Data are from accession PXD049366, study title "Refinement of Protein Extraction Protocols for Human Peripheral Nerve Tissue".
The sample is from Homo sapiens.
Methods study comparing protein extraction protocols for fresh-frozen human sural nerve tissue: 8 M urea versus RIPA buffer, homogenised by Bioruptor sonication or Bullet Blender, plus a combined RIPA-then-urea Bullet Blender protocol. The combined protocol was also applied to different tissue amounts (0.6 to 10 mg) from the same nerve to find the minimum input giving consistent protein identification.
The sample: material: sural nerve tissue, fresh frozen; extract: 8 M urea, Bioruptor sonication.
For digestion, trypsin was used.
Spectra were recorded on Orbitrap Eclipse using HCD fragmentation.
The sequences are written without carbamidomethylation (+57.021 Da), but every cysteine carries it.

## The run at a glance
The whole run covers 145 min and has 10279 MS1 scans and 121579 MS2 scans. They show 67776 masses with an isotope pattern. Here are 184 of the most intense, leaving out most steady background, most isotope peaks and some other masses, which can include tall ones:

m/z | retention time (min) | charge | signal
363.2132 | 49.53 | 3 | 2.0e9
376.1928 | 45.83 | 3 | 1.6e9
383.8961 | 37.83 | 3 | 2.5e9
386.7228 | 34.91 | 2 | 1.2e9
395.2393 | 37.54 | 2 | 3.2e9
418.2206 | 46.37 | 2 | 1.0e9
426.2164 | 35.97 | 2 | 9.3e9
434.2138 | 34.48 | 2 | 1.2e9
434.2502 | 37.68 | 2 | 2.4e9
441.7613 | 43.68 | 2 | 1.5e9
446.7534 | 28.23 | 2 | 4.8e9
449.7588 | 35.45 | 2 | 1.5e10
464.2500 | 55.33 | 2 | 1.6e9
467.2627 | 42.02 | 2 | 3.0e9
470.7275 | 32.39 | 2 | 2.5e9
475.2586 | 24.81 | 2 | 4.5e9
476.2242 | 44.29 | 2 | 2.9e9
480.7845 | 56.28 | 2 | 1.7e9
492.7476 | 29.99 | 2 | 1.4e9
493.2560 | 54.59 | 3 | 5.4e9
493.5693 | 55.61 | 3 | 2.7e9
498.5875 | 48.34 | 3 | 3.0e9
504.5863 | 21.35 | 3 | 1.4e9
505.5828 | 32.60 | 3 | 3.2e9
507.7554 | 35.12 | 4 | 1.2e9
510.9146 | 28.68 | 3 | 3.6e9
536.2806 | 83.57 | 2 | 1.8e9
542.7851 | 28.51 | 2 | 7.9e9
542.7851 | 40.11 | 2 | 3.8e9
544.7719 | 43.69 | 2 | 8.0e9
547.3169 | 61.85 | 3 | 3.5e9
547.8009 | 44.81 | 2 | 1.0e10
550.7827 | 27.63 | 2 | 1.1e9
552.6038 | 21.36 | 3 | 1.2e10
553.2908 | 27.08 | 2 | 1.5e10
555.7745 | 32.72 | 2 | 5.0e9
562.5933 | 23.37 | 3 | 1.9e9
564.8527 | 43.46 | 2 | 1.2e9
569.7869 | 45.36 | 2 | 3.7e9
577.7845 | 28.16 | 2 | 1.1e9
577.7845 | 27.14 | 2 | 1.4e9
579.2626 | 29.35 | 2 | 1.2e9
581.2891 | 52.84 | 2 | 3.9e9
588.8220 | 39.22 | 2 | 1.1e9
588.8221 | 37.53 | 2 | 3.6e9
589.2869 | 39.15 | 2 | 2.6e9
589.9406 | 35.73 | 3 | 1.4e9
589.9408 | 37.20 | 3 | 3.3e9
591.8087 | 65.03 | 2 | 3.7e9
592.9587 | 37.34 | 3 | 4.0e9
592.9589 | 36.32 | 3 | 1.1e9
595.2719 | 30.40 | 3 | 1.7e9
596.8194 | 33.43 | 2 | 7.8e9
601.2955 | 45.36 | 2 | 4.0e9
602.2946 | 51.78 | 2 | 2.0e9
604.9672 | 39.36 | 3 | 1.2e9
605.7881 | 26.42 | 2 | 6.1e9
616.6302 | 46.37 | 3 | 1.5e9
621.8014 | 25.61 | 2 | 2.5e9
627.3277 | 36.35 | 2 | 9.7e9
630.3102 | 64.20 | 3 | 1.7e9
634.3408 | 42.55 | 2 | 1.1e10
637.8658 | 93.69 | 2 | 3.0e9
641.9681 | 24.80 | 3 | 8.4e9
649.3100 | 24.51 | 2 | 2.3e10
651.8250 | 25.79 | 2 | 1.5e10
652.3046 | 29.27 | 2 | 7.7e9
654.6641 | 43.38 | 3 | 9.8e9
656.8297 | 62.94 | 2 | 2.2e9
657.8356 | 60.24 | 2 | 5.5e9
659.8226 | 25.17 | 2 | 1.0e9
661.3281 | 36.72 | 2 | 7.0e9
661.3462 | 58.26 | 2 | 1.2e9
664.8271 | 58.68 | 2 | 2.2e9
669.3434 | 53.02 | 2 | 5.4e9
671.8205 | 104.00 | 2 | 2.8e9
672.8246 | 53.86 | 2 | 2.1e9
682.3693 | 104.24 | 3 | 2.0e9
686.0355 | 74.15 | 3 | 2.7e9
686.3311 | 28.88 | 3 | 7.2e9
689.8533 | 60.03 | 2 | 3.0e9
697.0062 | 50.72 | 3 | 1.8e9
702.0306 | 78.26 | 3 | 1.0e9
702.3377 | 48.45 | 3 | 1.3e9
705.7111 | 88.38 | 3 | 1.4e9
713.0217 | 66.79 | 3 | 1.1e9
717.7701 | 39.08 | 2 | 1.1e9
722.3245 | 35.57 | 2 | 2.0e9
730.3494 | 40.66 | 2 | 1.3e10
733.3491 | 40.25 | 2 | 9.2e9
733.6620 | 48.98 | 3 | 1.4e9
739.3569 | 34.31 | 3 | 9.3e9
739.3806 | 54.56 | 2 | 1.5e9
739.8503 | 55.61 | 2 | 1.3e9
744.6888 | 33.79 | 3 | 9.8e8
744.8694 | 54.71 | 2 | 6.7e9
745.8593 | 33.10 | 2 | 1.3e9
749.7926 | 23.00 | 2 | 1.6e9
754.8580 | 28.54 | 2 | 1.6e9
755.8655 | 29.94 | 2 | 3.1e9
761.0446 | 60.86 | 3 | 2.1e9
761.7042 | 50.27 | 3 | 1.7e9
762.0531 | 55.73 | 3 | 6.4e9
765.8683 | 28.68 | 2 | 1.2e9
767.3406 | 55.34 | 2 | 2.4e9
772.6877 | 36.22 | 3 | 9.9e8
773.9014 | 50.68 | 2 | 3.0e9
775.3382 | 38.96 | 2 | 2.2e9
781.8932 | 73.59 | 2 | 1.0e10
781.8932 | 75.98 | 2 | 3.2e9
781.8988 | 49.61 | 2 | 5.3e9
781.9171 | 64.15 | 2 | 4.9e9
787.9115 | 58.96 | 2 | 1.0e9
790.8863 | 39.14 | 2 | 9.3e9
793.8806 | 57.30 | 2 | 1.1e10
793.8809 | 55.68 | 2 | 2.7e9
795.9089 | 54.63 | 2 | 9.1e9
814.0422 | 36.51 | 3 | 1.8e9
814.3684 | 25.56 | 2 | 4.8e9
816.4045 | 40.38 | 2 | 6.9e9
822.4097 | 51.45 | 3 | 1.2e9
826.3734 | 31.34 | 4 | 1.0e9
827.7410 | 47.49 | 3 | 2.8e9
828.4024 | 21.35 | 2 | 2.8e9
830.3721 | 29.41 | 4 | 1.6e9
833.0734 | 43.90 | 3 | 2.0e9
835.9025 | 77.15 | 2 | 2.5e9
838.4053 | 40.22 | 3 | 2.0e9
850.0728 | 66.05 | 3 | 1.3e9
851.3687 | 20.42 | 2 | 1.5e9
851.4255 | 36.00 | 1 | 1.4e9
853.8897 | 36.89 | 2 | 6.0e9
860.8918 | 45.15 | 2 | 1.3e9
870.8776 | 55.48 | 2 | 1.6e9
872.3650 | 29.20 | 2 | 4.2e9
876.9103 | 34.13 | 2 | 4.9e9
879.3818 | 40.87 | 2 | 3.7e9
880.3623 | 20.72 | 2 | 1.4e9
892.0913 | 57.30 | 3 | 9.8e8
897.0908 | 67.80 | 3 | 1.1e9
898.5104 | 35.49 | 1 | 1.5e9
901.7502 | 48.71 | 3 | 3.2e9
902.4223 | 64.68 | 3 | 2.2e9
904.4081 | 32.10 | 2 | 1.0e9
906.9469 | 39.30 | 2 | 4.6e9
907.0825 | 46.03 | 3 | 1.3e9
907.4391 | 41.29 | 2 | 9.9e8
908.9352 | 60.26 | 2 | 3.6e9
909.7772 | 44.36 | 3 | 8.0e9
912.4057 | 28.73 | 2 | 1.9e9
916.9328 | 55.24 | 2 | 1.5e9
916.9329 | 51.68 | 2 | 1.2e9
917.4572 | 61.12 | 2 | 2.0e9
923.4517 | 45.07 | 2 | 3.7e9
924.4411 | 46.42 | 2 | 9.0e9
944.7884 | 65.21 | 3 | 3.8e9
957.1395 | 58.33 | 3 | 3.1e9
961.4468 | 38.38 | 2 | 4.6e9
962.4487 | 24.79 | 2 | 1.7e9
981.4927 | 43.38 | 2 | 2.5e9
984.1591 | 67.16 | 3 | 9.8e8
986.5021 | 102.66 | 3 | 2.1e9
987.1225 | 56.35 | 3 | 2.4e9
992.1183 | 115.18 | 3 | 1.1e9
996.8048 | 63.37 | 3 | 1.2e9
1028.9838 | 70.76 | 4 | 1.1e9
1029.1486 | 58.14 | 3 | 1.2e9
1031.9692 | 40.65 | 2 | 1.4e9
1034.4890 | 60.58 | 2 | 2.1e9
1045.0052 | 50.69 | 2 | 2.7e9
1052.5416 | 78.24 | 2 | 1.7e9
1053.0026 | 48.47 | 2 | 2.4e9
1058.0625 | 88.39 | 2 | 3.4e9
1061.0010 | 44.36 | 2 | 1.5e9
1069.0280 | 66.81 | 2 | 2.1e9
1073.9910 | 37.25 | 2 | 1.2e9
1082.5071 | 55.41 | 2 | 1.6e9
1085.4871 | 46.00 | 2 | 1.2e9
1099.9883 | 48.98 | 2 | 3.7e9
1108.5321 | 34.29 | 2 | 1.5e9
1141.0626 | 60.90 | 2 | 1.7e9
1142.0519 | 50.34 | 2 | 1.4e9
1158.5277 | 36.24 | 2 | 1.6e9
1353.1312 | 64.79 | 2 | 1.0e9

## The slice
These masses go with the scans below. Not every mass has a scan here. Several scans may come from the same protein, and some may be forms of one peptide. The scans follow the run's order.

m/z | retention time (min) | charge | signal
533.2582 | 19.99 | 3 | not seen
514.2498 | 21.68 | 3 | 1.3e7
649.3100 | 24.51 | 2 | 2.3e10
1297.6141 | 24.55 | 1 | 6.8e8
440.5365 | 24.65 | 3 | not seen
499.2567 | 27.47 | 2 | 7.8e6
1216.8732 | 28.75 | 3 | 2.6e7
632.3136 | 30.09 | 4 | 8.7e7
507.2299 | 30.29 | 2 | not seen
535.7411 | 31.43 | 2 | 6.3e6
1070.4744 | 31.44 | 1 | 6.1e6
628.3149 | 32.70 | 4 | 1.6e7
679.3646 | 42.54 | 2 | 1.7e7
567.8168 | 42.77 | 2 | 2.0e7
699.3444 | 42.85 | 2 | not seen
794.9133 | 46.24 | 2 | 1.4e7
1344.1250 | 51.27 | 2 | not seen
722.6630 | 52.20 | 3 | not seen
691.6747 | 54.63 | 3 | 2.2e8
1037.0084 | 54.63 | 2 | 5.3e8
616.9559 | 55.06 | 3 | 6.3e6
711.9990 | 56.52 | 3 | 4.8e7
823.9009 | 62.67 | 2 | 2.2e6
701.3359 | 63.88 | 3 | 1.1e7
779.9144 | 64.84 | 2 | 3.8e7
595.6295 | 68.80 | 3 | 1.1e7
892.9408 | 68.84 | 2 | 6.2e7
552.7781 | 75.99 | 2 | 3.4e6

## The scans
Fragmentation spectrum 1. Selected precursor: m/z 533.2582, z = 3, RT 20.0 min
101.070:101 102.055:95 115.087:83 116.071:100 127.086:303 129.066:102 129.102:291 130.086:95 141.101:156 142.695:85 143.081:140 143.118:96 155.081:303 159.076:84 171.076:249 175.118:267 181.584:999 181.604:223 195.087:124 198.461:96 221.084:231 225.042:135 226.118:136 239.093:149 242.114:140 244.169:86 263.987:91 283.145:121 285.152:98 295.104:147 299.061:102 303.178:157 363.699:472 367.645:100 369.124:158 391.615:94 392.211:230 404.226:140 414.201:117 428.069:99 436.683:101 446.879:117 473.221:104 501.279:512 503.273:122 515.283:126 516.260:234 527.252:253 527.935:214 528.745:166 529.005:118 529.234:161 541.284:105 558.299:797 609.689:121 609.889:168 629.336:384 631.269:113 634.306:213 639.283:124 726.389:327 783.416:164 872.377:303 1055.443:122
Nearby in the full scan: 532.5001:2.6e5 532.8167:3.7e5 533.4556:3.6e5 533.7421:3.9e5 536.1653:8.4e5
Fragment assignments: y1 +R 175.118, y3 +GA 303.178, y4 +T 404.226, y5 +P 501.279, y6 +G 558.299, y7 +A 629.336, y8 +P 726.389, y8²⁺ 363.699, y9 +G 783.416, y9²⁺ 392.211, b7 631.269, b10 +PSG 872.377, b4-NH3²⁺ 171.076, precursor-H2O³⁺ 527.252, internal GPA 226.118, internal SGP 242.114, immonium E 102.055
Matches:
1. GDKGESGPSGPAGPTGAR (0.99)

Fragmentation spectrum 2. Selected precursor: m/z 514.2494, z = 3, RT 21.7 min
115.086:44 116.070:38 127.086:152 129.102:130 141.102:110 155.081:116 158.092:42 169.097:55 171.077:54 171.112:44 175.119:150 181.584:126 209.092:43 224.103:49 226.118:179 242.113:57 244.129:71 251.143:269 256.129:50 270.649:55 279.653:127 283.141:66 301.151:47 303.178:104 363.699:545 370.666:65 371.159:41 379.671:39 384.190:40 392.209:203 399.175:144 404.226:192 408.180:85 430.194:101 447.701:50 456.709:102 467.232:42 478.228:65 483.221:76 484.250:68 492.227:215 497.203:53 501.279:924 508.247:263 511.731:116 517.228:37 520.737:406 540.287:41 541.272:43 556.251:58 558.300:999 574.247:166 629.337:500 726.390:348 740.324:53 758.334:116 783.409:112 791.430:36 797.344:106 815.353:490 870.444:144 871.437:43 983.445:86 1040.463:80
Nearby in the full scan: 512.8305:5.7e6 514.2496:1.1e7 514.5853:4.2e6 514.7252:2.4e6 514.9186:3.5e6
Against scan 1, the neutral mass is about 57.03 Da lighter. Recurring here: that scan's y4, y5, y6, y7, y8, y8²⁺, y9 and y9²⁺. Shifted by that mass: that scan's b7 to 574.247 (b6 here), b10 to 815.353 (b9 here).
Fragment assignments: y1 +R 175.119, y3 +GA 303.178, y4 +T 404.226, y5 +P 501.279, y5²⁺ 251.143, y6 +G 558.300, y6²⁺ 279.653, y7 +A 629.337, y8 +P 726.390, y8²⁺ 363.699, y9 +G 783.409, y9²⁺ 392.209, y10 +S 870.444, y11²⁺ +P 484.250, b2 +DK 244.129, b3 +G 301.151, b4 +E 430.194, b5 +S 517.228, b6 +G 574.247, b8 +PS 758.334, b8²⁺ 379.671, b9 +G 815.353, b9²⁺ 408.180, b10²⁺ +P 456.709, b11 +A 983.445, b11²⁺ 492.227, b12 +G 1040.463, b12²⁺ 520.737, y1-NH3 158.092, y6-H2O 540.287, y6-NH3 541.272, y6-H2O²⁺ 270.649, b2-H2O 226.118, b3-H2O 283.141, b8-H2O 740.324, b8-H2O²⁺ 370.666, b8-NH3²⁺ 371.159, b9-H2O 797.344, b9-H2O²⁺ 399.175, b10-H2O²⁺ 447.701, b11-H2O²⁺ 483.221, b12-H2O²⁺ 511.731, precursor-H2O³⁺ 508.247, internal GP-CO 127.086, internal PA-CO 141.102, internal GP 155.081, internal PA 169.097, internal SGP-H2O 224.103, internal SGP 242.113, internal GPT 256.129
Matches:
1. DKGESGPSGPAGPTGAR (0.99)

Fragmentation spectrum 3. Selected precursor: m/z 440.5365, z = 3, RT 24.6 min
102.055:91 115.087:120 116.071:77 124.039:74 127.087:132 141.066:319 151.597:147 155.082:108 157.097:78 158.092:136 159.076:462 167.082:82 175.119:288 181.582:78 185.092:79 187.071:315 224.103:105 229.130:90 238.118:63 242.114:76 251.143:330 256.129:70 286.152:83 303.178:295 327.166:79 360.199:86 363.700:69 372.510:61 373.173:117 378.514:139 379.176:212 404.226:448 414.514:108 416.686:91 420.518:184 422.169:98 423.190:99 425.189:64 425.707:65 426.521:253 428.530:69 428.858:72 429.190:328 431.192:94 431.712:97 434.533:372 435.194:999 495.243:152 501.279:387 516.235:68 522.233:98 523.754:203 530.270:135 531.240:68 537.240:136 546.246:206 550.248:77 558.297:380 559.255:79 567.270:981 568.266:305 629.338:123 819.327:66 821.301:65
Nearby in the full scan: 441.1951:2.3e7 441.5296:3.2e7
Fragment assignments: none made
Matches: unidentified

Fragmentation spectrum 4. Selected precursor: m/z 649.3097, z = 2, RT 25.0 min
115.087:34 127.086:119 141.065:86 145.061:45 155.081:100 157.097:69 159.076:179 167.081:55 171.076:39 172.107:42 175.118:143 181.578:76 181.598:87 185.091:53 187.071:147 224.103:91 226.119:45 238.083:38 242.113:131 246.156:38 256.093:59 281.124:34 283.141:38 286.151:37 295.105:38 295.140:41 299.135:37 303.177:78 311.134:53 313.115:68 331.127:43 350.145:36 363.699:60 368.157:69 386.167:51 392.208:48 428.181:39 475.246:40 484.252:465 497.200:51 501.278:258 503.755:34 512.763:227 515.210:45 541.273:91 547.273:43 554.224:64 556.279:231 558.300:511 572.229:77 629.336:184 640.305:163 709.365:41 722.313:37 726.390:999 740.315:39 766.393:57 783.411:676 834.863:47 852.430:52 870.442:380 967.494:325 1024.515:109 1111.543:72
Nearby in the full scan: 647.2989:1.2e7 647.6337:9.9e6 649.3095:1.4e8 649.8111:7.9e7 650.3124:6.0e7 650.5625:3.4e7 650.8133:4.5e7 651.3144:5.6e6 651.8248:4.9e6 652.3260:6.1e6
Against scan 2, the neutral mass is about 243.12 Da lighter. The peaks in common include that scan's y6, y7, y8, y8²⁺, y9, y9²⁺, y10 and y11²⁺. Shifted by that mass: scan 2's b4 to 187.071 (b2 here), b6 to 331.127 (b4 here), b8 to 515.210 (b6 here), b9 to 572.229 (b7 here), b11 to 740.315 (b9 here).
Fragment assignments: y1 +R 175.118, y2 +A 246.156, y3 +G 303.177, y5 +PT 501.278, y6 +G 558.300, y7 +A 629.336, y8 +P 726.390, y8²⁺ 363.699, y9 +G 783.411, y9²⁺ 392.208, y10 +S 870.442, y11 +P 967.494, y11²⁺ 484.252, y12 +G 1024.515, y12²⁺ 512.763, y13 +S 1111.543, y13²⁺ 556.279, b2 +GE 187.071, b4 +SG 331.127, b5 +P 428.181, b6 +S 515.210, b7 +G 572.229, b9 +PA 740.315, y3-NH3 286.151, y6-NH3 541.273, y8-NH3 709.365, y10-H2O 852.430, y11-H2O²⁺ 475.246, y12-H2O²⁺ 503.755, y13-H2O²⁺ 547.273, b3-H2O 256.093, b4-H2O 313.115, b6-H2O 497.200, b7-H2O 554.224, b9-H2O 722.313, a2 159.076, precursor-H2O²⁺ 640.305, internal GP-CO 127.086, internal SG 145.061, internal GP 155.081, internal PS-CO 157.097, internal PS-H2O 167.081, internal PS 185.091, internal SGP-H2O 224.103, internal GPA 226.119, internal SGP 242.113, internal GPAG 283.141, internal GPSG 299.135
Matches:
1. GESGPSGPAGPTGAR (0.99)

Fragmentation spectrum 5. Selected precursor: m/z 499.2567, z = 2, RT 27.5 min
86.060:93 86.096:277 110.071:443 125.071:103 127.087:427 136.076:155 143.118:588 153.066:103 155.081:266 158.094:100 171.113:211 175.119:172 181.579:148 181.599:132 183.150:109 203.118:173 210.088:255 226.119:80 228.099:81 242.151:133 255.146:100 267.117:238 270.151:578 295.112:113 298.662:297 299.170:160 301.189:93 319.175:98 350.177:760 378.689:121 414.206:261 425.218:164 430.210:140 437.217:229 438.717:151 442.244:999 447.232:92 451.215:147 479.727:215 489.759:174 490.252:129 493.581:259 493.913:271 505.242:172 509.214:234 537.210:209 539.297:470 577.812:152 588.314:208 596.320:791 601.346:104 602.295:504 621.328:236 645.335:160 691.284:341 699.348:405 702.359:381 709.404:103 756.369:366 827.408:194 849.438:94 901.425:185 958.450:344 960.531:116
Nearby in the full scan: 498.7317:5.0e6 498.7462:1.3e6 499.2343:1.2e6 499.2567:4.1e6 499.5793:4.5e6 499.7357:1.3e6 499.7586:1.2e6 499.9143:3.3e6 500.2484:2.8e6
Fragment assignments: y1 +R 175.119, y3 +SG 319.175, y5 +GE 505.242, y6 +P 602.295, y7 +P 699.348, y7²⁺ 350.177, y8 +G 756.369, y8²⁺ 378.689, y9 +A 827.408, y9²⁺ 414.206, b2 +GL 171.113, b3 +A 242.151, b4 +G 299.170, y1-NH3 158.094, y4-H2O 430.210, a2 143.118, precursor-H2O²⁺ 490.252, internal AGP 226.119, immonium L/I 86.096
Matches:
1. GLAGPPGESGR (0.99)

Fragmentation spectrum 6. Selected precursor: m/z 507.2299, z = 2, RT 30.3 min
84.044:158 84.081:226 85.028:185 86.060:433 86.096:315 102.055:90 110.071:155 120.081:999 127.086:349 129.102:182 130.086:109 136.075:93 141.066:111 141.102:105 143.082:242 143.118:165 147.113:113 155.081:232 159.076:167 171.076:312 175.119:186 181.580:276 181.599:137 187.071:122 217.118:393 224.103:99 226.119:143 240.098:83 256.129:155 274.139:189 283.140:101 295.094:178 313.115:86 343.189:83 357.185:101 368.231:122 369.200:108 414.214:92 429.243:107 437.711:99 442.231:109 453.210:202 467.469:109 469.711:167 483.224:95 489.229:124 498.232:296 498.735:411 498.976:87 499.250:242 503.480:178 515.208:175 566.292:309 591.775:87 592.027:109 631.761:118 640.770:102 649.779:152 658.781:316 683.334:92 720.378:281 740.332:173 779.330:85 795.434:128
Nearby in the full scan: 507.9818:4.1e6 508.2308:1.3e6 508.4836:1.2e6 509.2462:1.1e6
Against scan 4, the neutral mass is about 284.16 Da lighter. The peaks in common include scan 4's b2 and b6. Moved by the same mass: scan 4's y5 to 217.118 (y2 here), y6 to 274.139 (y3 here), y8 to 442.231 (y5 here), y9 to 499.250 (y6 here), y11 to 683.334 (y8 here).
Fragment assignments: y2 +PT 217.118, y3 +G 274.139, y5 +PA 442.231, y6 +G 499.250, y8 +PS 683.334, b2 +GE 187.071, b6 515.208, y1-H2O 102.055, y3-H2O 256.129, b4-H2O 313.115, b10-H2O 779.330, a2 159.076, internal GPA 226.119, internal GPAG 283.140, immonium E-H2O 84.044
Matches:
1. GESGPSGPAGPT (0.99)

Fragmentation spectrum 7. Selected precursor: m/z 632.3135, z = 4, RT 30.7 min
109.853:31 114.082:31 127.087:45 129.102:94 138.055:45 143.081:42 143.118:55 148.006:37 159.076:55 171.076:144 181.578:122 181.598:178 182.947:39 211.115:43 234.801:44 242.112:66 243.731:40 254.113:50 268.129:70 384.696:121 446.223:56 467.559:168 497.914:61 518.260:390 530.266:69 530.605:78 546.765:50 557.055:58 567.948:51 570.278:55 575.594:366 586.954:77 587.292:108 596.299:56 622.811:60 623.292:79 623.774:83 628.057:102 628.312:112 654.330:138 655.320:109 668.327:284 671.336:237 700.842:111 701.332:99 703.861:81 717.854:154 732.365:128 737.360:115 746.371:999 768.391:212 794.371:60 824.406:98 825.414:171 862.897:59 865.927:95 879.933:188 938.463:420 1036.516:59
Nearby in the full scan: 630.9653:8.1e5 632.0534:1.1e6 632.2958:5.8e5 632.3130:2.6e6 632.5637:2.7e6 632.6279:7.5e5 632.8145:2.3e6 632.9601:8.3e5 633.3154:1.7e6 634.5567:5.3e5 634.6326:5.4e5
Fragment assignments: y7 671.336, y8 +P 768.391, y8²⁺ 384.696, y9 +G 825.414, y10 +P(ox) 938.463, y11²⁺ +P 518.260, y12²⁺ +G 546.765, y13²⁺ +V 596.299, b7 655.320, b11 1036.516, b14²⁺ +P(ox)GE 668.327, b15²⁺ +V 717.854, b16²⁺ +G 746.371, b16³⁺ 497.914, b17³⁺ +P 530.266, b18³⁺ +P(ox) 567.948, b19²⁺ +G 879.933, b19³⁺ 586.954, y1-H2O 129.102, y13-H2O²⁺ 587.292, b16-H2O²⁺ 737.360, a2 127.087, precursor-NH3⁴⁺ 628.057, internal P(ox)G-CO 143.081, internal TG 159.076, internal P(ox)G 171.076, internal GPP(ox) 268.129, b17³⁺ 13C 530.605, precursor-NH3⁴⁺ 13C 628.312
Matches:
1. GPRGETGPAGRP(ox)GEVGPP(ox)GPP(ox)GPAGEK (0.35)

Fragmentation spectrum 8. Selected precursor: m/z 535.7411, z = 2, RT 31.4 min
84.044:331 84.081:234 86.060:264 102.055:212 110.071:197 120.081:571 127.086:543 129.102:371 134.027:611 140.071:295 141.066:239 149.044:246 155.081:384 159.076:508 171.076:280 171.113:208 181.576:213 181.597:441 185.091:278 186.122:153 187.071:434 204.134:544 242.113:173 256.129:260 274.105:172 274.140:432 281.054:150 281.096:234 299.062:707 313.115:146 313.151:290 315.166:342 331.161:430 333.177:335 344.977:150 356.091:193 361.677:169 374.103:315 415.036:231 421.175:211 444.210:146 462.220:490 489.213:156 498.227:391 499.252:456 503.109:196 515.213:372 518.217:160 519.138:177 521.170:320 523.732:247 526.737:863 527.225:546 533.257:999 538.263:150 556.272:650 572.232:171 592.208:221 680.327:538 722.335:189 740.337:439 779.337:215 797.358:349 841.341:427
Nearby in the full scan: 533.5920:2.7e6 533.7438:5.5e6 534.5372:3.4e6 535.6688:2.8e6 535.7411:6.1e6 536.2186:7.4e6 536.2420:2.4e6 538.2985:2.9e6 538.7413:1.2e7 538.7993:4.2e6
Compared with scan 6, this peptide measures about 57.02 Da heavier. The peaks in common include scan 6's b2 and b6. Shifted by that mass: that scan's y2 to 274.140 (y3 here), y3 to 331.161 (y4 here), y5 to 499.252 (y6 here), y6 to 556.272 (y7 here).
Fragment assignments: y3 +PTG 274.140, y4 +G 331.161, y6 +PA 499.252, y7 +G 556.272, b2 +GE 187.071, b3 +S 274.105, b6 +GPS 515.213, b7 +G 572.232, y3-H2O 256.129, y4-H2O 313.151, y7-H2O 538.263, b4-H2O 313.115, b10-H2O 779.337, a2 159.076, precursor-H2O²⁺ 526.737, precursor-NH3²⁺ 527.225, internal SGP 242.113, immonium E-H2O 84.044, immonium E 102.055
Matches:
1. GESGPSGPAGPTG (0.99)

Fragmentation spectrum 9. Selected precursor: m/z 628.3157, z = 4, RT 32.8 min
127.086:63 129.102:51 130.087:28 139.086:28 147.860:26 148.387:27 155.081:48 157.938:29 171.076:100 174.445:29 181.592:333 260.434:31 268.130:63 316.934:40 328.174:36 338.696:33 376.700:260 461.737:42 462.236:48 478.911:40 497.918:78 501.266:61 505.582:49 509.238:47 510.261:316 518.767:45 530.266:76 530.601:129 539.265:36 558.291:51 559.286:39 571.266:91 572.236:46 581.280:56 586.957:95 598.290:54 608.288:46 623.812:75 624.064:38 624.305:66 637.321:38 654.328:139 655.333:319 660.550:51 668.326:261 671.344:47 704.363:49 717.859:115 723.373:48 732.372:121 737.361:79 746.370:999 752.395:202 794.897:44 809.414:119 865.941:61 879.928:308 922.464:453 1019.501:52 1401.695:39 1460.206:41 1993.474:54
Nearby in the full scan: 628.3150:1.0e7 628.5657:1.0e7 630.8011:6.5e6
Fragment assignments: y5 501.266, y6 +G 558.291, y7 +P 655.333, y7²⁺ 328.174, y8 +P 752.395, y8²⁺ 376.700, y9 +G 809.414, y10 +P(ox) 922.464, y10²⁺ 461.737, y11²⁺ +P 510.261, b2 +GP 155.081, b6 598.290, b11²⁺ 518.767, b14²⁺ +P(ox)GE 668.326, b15²⁺ +V 717.859, b15³⁺ 478.911, b16²⁺ +G 746.370, b16³⁺ 497.918, b17²⁺ +P 794.897, b17³⁺ 530.266, b19²⁺ +P(ox)G 879.928, b19³⁺ 586.957, y1-H2O 129.102, y1-NH3 130.087, b16-H2O²⁺ 737.361, a2 127.086, precursor-H2O⁴⁺ 623.812, precursor-NH3⁴⁺ 624.064, internal P(ox)G 171.076, internal GPP(ox) 268.130, internal PP(ox)GPP 462.236, internal PGPAGE 509.238, b17³⁺ 13C 530.601
Matches:
1. GPRGETGPAGRP(ox)GEVGPP(ox)GPPGPAGEK (0.35)

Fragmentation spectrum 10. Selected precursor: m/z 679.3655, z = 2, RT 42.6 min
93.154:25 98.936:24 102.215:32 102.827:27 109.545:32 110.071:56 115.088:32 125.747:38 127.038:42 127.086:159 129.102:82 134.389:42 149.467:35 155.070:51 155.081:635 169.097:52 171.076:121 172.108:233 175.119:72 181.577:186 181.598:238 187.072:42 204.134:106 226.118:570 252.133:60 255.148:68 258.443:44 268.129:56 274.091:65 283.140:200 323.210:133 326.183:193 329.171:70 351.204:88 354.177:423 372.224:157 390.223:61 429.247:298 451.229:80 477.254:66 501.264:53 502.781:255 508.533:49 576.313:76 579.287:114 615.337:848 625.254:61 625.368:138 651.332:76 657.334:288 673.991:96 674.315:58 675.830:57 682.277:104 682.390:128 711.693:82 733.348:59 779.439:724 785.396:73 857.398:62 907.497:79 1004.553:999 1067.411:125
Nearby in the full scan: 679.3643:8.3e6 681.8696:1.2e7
Fragment assignments: y2 +GK 204.134, y4 +PA 372.224, y5 +G 429.247, y7 +PV 625.368, y8 +G 682.390, y9 +P 779.439, y9²⁺ 390.223, y11 +GA 907.497, y12 +P 1004.553, y12²⁺ 502.781, y15²⁺ +PGA 615.337, b3 +GAP 226.118, b4 +G 283.140, b5 +A 354.177, b6 +P 451.229, b8 +GA 579.287, y1-H2O 129.102, a5 326.183, internal PG-CO 127.086, internal PG 155.081, internal AP 169.097, internal PGP 252.133, internal PGPV 351.204
Matches:
1. GAPGAPGAPGPVGPAGK (0.99)

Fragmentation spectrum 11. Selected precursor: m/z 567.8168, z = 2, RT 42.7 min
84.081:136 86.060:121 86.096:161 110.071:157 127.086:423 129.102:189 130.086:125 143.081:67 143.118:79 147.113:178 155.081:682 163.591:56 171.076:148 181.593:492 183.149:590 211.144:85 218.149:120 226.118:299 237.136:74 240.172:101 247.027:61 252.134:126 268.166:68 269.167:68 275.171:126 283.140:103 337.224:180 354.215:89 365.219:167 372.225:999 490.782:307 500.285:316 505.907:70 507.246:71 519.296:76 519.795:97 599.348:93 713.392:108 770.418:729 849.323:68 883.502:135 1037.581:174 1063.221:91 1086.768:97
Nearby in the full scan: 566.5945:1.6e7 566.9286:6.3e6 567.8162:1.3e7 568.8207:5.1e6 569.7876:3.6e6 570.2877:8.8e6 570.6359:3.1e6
Fragment assignments: y1 +K 147.113, y2 +A 218.149, y3 +G 275.171, y4 +P 372.225, y6 +GA 500.285, y7 +V 599.348, y8 +N 713.392, y9 +G 770.418, y10 +I 883.502, y11²⁺ +P 490.782, y12 +G 1037.581, y12²⁺ 519.296, b2 +PG 155.081, b3 +P 252.134, b4 +I 365.219, y1-H2O 129.102, y1-NH3 130.086, y4-H2O 354.215, a2 127.086, a4 337.224, internal PI-CO 183.149, internal PI 211.144, internal GAP 226.118, internal GPI 268.166, internal GAPG 283.140, immonium K-NH3 84.081, immonium L/I 86.096, y12²⁺ 13C 519.795
Matches:
1. PGPIGNVGAPGAK (0.99)

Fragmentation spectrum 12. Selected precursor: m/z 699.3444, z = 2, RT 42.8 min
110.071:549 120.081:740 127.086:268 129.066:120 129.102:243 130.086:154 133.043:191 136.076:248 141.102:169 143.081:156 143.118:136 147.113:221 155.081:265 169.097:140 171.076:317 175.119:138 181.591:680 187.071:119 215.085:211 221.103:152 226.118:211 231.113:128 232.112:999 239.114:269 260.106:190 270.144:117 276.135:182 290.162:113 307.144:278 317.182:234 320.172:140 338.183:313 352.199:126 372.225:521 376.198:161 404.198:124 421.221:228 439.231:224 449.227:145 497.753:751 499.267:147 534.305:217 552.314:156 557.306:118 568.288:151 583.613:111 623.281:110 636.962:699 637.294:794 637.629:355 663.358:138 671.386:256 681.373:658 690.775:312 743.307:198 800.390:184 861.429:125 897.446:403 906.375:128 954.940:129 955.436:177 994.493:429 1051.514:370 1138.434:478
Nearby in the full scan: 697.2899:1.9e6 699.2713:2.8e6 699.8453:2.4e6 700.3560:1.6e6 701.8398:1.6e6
Fragment assignments: y1 +K 147.113, y4 +PGA 372.225, y6 +GQ 557.306, y9 +GAD 800.390, y10 +P 897.446, y10²⁺ 449.227, y11 +P 994.493, y11²⁺ 497.753, y12 +G 1051.514, b2 +AG 129.066, b3 +F 276.135, b5 +AG 404.198, y1-H2O 129.102, y1-NH3 130.086, a5 376.198, internal AGP 226.118, immonium F 120.081
Matches:
1. AGFAGPPGADGQPGAK (0.99)

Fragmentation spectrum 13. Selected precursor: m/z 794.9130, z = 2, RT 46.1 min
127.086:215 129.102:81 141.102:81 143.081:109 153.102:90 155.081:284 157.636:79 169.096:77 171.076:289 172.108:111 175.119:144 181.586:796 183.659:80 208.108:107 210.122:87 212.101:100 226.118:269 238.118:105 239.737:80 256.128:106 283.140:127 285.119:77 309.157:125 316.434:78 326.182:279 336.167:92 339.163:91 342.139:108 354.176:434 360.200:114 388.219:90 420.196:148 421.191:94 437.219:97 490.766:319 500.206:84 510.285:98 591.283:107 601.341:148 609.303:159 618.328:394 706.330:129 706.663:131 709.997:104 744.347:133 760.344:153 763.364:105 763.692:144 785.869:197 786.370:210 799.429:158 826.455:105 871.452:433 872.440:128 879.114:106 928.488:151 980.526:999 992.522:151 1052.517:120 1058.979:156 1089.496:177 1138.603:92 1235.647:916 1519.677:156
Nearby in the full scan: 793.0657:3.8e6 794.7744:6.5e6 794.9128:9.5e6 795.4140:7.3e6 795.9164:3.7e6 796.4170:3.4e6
Fragment assignments: y1 +R 175.119, y3 +GQ 360.200, y6 +GIA 601.341, y8 +PQ 826.455, y10 +PG 980.526, y10²⁺ 490.766, y12 +GT 1138.603, y13 +P 1235.647, y13²⁺ 618.328, b2 +GP 155.081, b3 +A 226.118, b4 +G 283.140, b5 +A 354.176, b8 +PGT 609.303, b10 +PG 763.364, b3-H2O 208.108, b5-H2O 336.167, b8-H2O 591.283, a2 127.086, a5 326.182, internal PA-CO 141.102, internal PA 169.096, internal PGT-H2O 238.118, internal PGT 256.128
Matches:
1. GPAGAPGTPGPQGIAGQR (0.99)

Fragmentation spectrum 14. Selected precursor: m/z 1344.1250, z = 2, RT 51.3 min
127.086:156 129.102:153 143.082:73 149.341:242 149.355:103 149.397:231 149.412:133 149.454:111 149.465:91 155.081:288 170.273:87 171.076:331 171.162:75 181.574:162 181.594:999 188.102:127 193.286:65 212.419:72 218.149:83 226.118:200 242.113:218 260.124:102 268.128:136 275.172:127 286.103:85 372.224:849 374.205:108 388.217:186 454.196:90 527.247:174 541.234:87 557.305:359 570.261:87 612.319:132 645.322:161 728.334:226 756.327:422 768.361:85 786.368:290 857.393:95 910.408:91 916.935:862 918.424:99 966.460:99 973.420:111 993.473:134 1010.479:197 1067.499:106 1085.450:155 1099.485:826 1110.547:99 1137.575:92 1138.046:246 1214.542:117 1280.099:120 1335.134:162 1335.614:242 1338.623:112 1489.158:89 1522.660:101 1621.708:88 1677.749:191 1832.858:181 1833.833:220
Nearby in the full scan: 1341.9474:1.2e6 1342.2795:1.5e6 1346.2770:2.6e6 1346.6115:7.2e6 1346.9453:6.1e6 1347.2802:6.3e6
Fragment assignments: y2 +AK 218.149, y3 +G 275.172, y4 +P 372.224, y6 +GQ 557.305, y11 1010.479, y12 +G 1067.499, y22²⁺ 966.460, y28²⁺ 1280.099, b3 +GAP(ox) 242.113, b6 +GDR 570.261, b8 +GE 756.327, b10 +PG 910.408, b19 1677.749, y1-H2O 129.102, y11-NH3 993.473, a8 728.334, precursor-H2O²⁺ 1335.134, precursor-NH3²⁺ 1335.614, internal GPA 226.118, internal GPP(ox) 268.128, internal P(ox)GD 286.103, internal PP(ox)GAD 454.196
Matches:
1. GAP(ox)GDRGEPGPP(ox)GPAGFAGPP(ox)GADGQPGAK (0.30)

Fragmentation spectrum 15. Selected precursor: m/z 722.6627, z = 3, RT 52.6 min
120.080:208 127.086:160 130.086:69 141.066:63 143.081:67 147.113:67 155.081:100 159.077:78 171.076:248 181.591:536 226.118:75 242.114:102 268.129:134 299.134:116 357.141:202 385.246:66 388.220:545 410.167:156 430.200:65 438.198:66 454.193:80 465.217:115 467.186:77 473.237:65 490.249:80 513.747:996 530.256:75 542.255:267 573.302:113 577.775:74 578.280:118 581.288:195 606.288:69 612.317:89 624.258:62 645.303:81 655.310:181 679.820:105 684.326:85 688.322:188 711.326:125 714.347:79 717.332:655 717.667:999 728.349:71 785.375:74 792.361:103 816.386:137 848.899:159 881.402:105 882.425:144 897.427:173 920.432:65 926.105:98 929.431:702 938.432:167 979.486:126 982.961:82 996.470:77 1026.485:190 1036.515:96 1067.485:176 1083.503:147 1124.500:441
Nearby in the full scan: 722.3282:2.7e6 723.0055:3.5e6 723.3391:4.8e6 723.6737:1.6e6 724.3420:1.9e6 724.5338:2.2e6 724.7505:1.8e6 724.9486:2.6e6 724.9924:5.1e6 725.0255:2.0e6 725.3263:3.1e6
Fragment assignments: y1 +K 147.113, y4 +P(ox)GA 388.220, y6 +GQ 573.302, y7 +D 688.322, y9 +GA 816.386, y10 +P(ox) 929.431, y10²⁺ 465.217, y11 +P 1026.485, y11²⁺ 513.747, y12 +G 1083.503, y12²⁺ 542.255, y13²⁺ +A 577.775, y15²⁺ +GF 679.820, b4 357.141, b5 +P 454.193, b7 +P(ox)G 624.258, y1-NH3 130.086, a2 159.077, internal AGP 226.118, internal GP(ox)A 242.114, internal P(ox)GP 268.129, internal GQP(ox) 299.134, internal P(ox)GPP(ox)G 438.198, immonium F 120.080
Matches:
1. GEP(ox)GPP(ox)GP(ox)AGFAGPP(ox)GADGQP(ox)GAK (0.45)
2. GEP(ox)GP(ox)P(ox)GPAGFAGPP(ox)GADGQP(ox)GAK (0.20)
3. GEP(ox)GP(ox)PGP(ox)AGFAGPP(ox)GADGQP(ox)GAK (0.05)

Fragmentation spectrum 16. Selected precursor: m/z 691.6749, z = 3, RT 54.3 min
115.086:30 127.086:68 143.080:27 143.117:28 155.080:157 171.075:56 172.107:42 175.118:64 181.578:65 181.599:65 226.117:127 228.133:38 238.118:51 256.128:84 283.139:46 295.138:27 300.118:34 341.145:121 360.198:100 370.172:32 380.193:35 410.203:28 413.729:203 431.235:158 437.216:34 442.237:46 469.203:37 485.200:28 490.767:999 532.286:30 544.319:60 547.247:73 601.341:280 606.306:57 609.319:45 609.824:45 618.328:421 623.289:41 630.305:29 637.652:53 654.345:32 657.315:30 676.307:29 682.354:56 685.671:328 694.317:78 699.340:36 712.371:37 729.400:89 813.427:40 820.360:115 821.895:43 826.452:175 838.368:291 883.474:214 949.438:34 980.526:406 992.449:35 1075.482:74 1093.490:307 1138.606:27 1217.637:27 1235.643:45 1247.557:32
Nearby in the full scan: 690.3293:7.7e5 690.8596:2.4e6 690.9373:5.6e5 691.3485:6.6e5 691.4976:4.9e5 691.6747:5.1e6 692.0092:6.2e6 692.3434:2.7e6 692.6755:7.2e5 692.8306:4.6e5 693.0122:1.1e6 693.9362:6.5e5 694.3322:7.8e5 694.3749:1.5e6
Against scan 13, this peptide measures about 484.19 Da heavier. The peaks in common include that scan's y1, y3, y6, y8, y10, y10²⁺, y13 and y13²⁺. Shifted by that mass: scan 13's b5 to 838.368 (b11 here), b8 to 1093.490 (b14 here), b10 to 1247.557 (b16 here).
Fragment assignments: y1 +R 175.118, y3 +GQ 360.198, y4 +A 431.235, y5 +I 544.319, y6 +G 601.341, y7 +Q 729.400, y8 +P 826.452, y8²⁺ 413.729, y9 +G 883.474, y9²⁺ 442.237, y10 +P 980.526, y10²⁺ 490.767, y13 +PGT 1235.643, y13²⁺ 618.328, y15²⁺ +GA 682.354, b5 370.172, b6 +D 485.200, b11 838.368, b13 +PG 992.449, b14 +T 1093.490, b16 +PG 1247.557, y7-NH3 712.371, y11-H2O²⁺ 532.286, y13-H2O 1217.637, y13-H2O²⁺ 609.319, b11-H2O 820.360, b14-H2O 1075.482, precursor-H2O³⁺ 685.671, internal PG-CO 127.086, internal PG 155.080, internal PQ 226.117, internal PGT-H2O 238.118, internal PGT 256.128, internal GPQ 283.139, internal PGAD 341.145, internal PGPQ 380.193, internal PGTPG 410.203, internal PGPQG 437.216, y13-H2O²⁺ 13C 609.824
Matches:
1. GSPGADGPAGAPGTPGPQGIAGQR (0.99)

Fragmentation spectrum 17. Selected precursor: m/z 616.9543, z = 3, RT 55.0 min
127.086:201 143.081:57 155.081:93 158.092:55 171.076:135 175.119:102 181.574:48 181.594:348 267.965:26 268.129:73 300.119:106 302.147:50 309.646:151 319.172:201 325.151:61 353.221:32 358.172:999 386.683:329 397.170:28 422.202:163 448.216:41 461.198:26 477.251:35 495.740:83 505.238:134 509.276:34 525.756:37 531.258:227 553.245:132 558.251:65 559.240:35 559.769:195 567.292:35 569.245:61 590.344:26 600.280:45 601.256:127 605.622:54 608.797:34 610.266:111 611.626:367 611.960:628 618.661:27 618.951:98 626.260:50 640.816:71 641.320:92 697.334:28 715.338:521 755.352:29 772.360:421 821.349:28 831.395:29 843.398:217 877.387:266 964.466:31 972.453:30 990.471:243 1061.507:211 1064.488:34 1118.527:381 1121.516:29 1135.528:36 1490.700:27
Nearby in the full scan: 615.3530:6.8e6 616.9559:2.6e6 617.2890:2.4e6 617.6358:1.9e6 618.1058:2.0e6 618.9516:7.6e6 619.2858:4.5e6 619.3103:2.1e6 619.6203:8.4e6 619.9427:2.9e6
Fragment assignments: y1 +R 175.119, y3 +SG 319.172, y4 +E 448.216, y5 +G 505.238, y6²⁺ +P(ox) 309.646, y7 +P 715.338, y7²⁺ 358.172, y8 +G 772.360, y8²⁺ 386.683, y9 +A 843.398, y9²⁺ 422.202, y14²⁺ 640.816, b2 +GP 155.081, b3 +P(ox) 268.129, b4 +G 325.151, b6 +P(ox)M 569.245, b7 +G 626.260, y1-NH3 158.092, y3-NH3 302.147, y6-NH3 601.256, a2 127.086, internal P(ox)G-CO 143.081, internal P(ox)G 171.076, internal P(ox)GE 300.119, internal PP(ox)GE 397.170, internal PP(ox)GLAG 509.276, y14²⁺ 13C 641.320
Matches:
1. GPP(ox)GP(ox)MGPP(ox)GLAGPP(ox)GESGR (0.35)
2. GPP(ox)GPM(ox)GPP(ox)GLAGPP(ox)GESGR (0.30)

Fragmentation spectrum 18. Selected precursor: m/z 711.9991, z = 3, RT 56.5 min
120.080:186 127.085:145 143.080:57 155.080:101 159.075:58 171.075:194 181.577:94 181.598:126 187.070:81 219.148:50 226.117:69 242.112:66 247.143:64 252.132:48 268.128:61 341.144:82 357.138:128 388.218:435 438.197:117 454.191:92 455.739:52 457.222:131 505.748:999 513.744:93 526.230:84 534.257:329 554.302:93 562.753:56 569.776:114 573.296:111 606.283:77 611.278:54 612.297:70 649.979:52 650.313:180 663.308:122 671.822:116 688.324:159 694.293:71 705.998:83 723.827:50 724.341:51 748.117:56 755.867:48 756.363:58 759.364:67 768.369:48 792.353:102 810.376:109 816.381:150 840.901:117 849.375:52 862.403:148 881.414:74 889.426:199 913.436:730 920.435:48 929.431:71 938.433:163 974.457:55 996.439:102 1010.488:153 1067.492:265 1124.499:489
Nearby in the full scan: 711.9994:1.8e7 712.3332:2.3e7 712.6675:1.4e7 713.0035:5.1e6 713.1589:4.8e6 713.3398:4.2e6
Fragment assignments: y4 388.218, y6 +GQ 573.296, y7 +D 688.324, y8 +A 759.364, y9 +G 816.381, y10 +P 913.436, y10²⁺ 457.222, y11 +P 1010.488, y11²⁺ 505.748, y12²⁺ +G 534.257, y13²⁺ +A 569.776, y15²⁺ +GF 671.822, y17²⁺ +PA 755.867, y19²⁺ +P(ox)G 840.901, y20²⁺ +P 889.426, y21³⁺ +G 612.297, y22²⁺ +P(ox) 974.457, y22³⁺ 649.979, b2 +GE 187.070, b4 +P(ox)G 357.138, b5 +P 454.191, b9 792.353, b10 +G 849.375, b11 +F 996.439, b13 +AG 1124.499, y15-NH3²⁺ 663.308, a2 159.075, precursor-H2O³⁺ 705.998, precursor²⁺ 1067.492, internal GP-CO 127.085, internal P(ox)G-CO 143.080, internal GP 155.080, internal P(ox)G 171.075, internal GPA 226.117, internal QP(ox) 242.112, internal GPP 252.132, internal P(ox)GP 268.128, internal PGAD 341.144, internal P(ox)GPP(ox)G 438.197, immonium F 120.080, y17²⁺ 13C 756.363
Matches:
1. GEP(ox)GPP(ox)GPAGFAGPPGADGQP(ox)GAK (0.70)

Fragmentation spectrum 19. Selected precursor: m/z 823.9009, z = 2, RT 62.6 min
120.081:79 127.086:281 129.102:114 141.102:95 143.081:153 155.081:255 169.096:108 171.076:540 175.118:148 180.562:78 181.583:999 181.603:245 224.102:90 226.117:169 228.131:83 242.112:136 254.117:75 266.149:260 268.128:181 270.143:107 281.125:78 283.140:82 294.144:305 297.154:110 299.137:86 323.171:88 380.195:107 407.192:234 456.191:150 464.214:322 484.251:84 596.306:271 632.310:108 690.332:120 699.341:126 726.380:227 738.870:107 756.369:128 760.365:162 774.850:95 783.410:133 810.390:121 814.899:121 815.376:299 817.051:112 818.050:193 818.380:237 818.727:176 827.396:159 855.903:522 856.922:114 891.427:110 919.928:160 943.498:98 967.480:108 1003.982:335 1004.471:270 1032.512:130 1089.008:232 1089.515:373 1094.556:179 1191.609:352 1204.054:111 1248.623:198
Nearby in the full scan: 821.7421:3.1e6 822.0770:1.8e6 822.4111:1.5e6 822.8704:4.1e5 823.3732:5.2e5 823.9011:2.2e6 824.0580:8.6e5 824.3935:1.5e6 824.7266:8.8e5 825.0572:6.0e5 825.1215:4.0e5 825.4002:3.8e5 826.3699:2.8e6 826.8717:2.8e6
Relative to scan 5, this peptide measures about 649.29 Da heavier. Shared peaks include scan 5's y1, y7, y8 and y9. Shifted by that mass: scan 5's b3 to 891.427 (b10 here).
Fragment assignments: y1 +R 175.118, y7 699.341, y8 +G 756.369, y9 +A 827.396, y12 +PGL 1094.556, y13 +P 1191.609, y13²⁺ 596.306, y14 +G 1248.623, y15²⁺ +M 690.332, y16²⁺ +P 738.870, b2 +P(ox)G 171.076, b3 +P 268.128, b5 +MG 456.191, b10 891.427, a2 143.081, precursor-H2O²⁺ 814.899, precursor-NH3²⁺ 815.376, internal AGP 226.117, internal AGPP 323.171
Matches:
1. P(ox)GPMGPPGLAGPPGESGR (0.95)

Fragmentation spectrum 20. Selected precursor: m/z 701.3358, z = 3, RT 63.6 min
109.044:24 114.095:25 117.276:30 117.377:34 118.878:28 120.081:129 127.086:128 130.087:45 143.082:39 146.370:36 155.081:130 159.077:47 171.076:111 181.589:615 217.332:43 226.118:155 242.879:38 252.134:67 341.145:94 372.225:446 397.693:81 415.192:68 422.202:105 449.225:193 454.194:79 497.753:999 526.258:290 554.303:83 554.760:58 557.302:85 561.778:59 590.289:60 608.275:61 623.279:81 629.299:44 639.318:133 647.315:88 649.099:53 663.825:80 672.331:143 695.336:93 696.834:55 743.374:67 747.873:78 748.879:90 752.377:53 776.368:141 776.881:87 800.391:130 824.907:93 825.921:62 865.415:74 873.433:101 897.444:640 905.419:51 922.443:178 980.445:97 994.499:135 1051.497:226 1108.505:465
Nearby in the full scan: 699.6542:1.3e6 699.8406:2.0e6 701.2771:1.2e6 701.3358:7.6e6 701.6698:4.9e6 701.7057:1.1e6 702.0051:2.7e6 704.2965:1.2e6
Relative to scan 12, the neutral mass is about 704.31 Da heavier. Shared peaks include scan 12's y4, y6, y9, y10, y10²⁺, y11 and y11²⁺. Moved by the same mass: scan 12's b3 to 980.445 (b11 here), b5 to 1108.505 (b13 here).
Fragment assignments: y4 372.225, y6 +GQ 557.302, y7 +D 672.331, y8 +A 743.374, y9 +G 800.391, y10 +P 897.444, y10²⁺ 449.225, y11 +P 994.499, y11²⁺ 497.753, y12²⁺ +G 526.258, y13²⁺ +A 561.778, y15²⁺ +GF 663.825, y17²⁺ +PA 747.873, y19²⁺ +PG 824.907, y20²⁺ +P 873.433, y22³⁺ +P(ox)G 639.318, b5 454.194, b7 +PG 608.275, b9 +PA 776.368, b11 +GF 980.445, b12 +A 1051.497, b13 +G 1108.505, y1-NH3 130.087, a2 159.077, precursor-H2O³⁺ 695.336, internal GP-CO 127.086, internal P(ox)G-CO 143.082, internal GP 155.081, internal P(ox)G 171.076, internal QP 226.118, internal GPP 252.134, internal PGAD 341.145, internal P(ox)GPPG 422.202, immonium F 120.081
Matches:
1. GEP(ox)GPPGPAGFAGPPGADGQPGAK (0.60)
2. GEPGP(ox)PGPAGFAGPPGADGQPGAK (0.10)

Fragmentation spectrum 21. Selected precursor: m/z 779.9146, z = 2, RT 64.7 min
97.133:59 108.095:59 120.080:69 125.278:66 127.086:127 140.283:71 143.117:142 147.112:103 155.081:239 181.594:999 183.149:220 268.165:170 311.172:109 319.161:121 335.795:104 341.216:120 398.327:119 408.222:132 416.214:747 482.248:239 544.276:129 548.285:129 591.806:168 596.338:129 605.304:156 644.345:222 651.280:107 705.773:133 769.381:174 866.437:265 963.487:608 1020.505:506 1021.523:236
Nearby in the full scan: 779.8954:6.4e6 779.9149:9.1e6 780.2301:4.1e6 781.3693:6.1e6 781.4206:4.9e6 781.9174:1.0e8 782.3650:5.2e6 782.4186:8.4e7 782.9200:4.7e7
Fragment assignments: y1 +K 147.112, y3 +GD 319.161, y4 +P 416.214, y6 +GA 544.276, y9 +GPA 769.381, y10 +P 866.437, y11 +P 963.487, y11²⁺ 482.248, y12 +G 1020.505, y15²⁺ +GPI 644.345, b7 596.338, b4-H2O 311.172, b5-H2O 408.222, a2 143.117, internal GP-CO 127.086, internal GP 155.081, internal GPI 268.165
Matches:
1. GLTGPIGPPGPAGAPGDK (0.99)

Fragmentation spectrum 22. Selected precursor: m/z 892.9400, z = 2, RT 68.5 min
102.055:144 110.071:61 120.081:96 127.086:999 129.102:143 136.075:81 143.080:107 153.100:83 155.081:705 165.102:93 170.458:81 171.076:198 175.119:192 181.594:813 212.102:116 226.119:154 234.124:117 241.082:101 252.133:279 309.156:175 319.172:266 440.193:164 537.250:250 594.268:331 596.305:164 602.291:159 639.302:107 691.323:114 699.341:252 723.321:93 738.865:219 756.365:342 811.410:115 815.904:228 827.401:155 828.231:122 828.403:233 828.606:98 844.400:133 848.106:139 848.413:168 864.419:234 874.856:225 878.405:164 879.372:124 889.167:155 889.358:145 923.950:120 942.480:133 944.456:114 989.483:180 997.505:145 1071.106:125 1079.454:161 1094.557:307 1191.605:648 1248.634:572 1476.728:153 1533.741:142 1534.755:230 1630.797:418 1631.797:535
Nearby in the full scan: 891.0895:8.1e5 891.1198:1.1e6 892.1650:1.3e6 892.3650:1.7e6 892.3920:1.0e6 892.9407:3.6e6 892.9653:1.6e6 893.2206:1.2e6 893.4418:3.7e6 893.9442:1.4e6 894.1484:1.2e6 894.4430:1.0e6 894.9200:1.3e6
Compared with scan 5, this peptide measures about 787.37 Da heavier. Recurring here: scan 5's y1, y3, y6, y7, y8 and y9.
Fragment assignments: y1 +R 175.119, y3 +SG 319.172, y6 +PGE 602.291, y7 +P 699.341, y8 +G 756.365, y9 +A 827.401, y11 +GL 997.505, y12 +P 1094.557, y13 +P 1191.605, y13²⁺ 596.305, y14 +G 1248.634, y16 +PM 1476.728, y16²⁺ 738.865, y17 +G 1533.741, y18 +P 1630.797, y18²⁺ 815.904, y19²⁺ +P 864.419, b2 +GP 155.081, b3 +P 252.133, b4 +G 309.156, b6 +PM 537.250, b7 +G 594.268, b8 +P 691.323, b3-H2O 234.124, a2 127.086, internal AGP 226.119, internal PGPMG 440.193, immonium E 102.055, y17 13C 1534.755, y18 13C 1631.797
Matches:
1. GPPGPMGPPGLAGPPGESGR (0.99)

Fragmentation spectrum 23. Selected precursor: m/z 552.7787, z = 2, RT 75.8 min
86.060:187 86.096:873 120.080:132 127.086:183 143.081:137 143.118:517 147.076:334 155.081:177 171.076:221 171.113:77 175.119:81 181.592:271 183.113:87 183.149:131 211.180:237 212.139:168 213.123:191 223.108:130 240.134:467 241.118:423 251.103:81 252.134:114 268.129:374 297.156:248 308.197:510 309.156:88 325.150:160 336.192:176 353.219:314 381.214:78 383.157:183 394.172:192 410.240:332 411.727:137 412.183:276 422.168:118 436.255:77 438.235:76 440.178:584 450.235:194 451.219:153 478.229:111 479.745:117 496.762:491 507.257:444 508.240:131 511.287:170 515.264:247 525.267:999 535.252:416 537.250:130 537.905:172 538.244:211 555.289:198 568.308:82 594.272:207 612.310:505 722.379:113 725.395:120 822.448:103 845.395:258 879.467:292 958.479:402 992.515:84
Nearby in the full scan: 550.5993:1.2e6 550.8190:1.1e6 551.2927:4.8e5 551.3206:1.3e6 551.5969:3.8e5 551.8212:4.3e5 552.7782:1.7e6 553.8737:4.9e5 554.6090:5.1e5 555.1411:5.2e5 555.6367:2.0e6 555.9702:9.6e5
Relative to scan 22, the neutral mass is about 680.32 Da lighter. Recurring here: that scan's b2, b3, b4, b6 and b7. Moved by the same mass: that scan's y9 to 147.076 (y2 here), y13 to 511.287 (y6 here), y14 to 568.308 (y7 here).
Fragment assignments: y2 +AG 147.076, y6 511.287, y7 +G 568.308, b2 +GP 155.081, b3 +P 252.134, b4 +G 309.156, b6 +PM 537.250, b7 +G 594.272, b10 +PPG 845.395, b11 +L 958.479, a2 127.086, immonium L/I 86.096
Matches:
1. GPPGPMGPPGLAG (0.99)

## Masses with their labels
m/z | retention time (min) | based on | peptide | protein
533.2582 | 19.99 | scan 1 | GDKGESGPSGPAGPTGAR | COL1A1
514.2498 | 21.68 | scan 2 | DKGESGPSGPAGPTGAR | COL1A1
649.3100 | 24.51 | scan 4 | GESGPSGPAGPTGAR | COL1A1
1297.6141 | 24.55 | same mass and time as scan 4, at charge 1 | GESGPSGPAGPTGAR | COL1A1
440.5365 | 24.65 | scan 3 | not assigned | -
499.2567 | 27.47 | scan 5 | GLAGPPGESGR | COL1A1
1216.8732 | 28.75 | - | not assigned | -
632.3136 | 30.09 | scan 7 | GPRGETGPAGRP(ox)GEVGPP(ox)GPP(ox)GPAGEK (only a guess) | COL1A1, if the peptide is right
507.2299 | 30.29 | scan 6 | GESGPSGPAGPT | COL1A1
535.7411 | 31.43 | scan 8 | GESGPSGPAGPTG | COL1A1
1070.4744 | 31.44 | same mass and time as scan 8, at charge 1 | GESGPSGPAGPTG | COL1A1
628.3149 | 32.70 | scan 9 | GPRGETGPAGRP(ox)GEVGPP(ox)GPPGPAGEK (only a guess) | COL1A1, if the peptide is right
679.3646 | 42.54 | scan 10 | GAPGAPGAPGPVGPAGK | COL1A1
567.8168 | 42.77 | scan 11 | PGPIGNVGAPGAK | COL1A1
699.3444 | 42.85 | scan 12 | AGFAGPPGADGQPGAK | COL1A1 (or a close relative)
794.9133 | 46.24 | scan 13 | GPAGAPGTPGPQGIAGQR | COL1A1
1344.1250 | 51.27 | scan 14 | GAP(ox)GDRGEPGPP(ox)GPAGFAGPP(ox)GADGQPGAK (only a guess) | COL1A1, if the peptide is right
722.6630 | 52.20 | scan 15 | GEP(ox)GPP(ox)GP(ox)AGFAGPP(ox)GADGQP(ox)GAK (only a guess) | COL1A1, if the peptide is right
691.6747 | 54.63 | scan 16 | GSPGADGPAGAPGTPGPQGIAGQR | COL1A1
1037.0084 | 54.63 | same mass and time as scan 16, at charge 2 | GSPGADGPAGAPGTPGPQGIAGQR | COL1A1
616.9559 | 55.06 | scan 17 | GPP(ox)GP(ox)MGPP(ox)GLAGPP(ox)GESGR (only a guess) | COL1A1, if the peptide is right
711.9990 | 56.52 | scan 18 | GEP(ox)GPP(ox)GPAGFAGPPGADGQP(ox)GAK (uncertain) | COL1A1, if the peptide is right
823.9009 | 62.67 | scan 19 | P(ox)GPMGPPGLAGPPGESGR | COL1A1
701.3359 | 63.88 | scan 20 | GEP(ox)GPPGPAGFAGPPGADGQPGAK (uncertain) | COL1A1, if the peptide is right
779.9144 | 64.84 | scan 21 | GLTGPIGPPGPAGAPGDK | COL1A1
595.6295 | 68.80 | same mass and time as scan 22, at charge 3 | GPPGPMGPPGLAGPPGESGR | COL1A1
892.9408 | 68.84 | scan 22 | GPPGPMGPPGLAGPPGESGR | COL1A1
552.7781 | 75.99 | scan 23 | GPPGPMGPPGLAG | COL1A1

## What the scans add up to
- Scans 1, 2, 4, 5, 6, 8, 10, 11, 12, 13, 16, 19, 21, 22 and 23: 15 peptides of Collagen alpha-1(I) chain (COL1A1, P02452). These scans cover residues 764-796, 811-826, 850-862, 935-958, 995-1014 and 1046-1062 of its 1464 residues. 1 of the peptides could also come from a close relative. Scans 7, 9, 14, 15, 17, 18 and 20 may belong here too.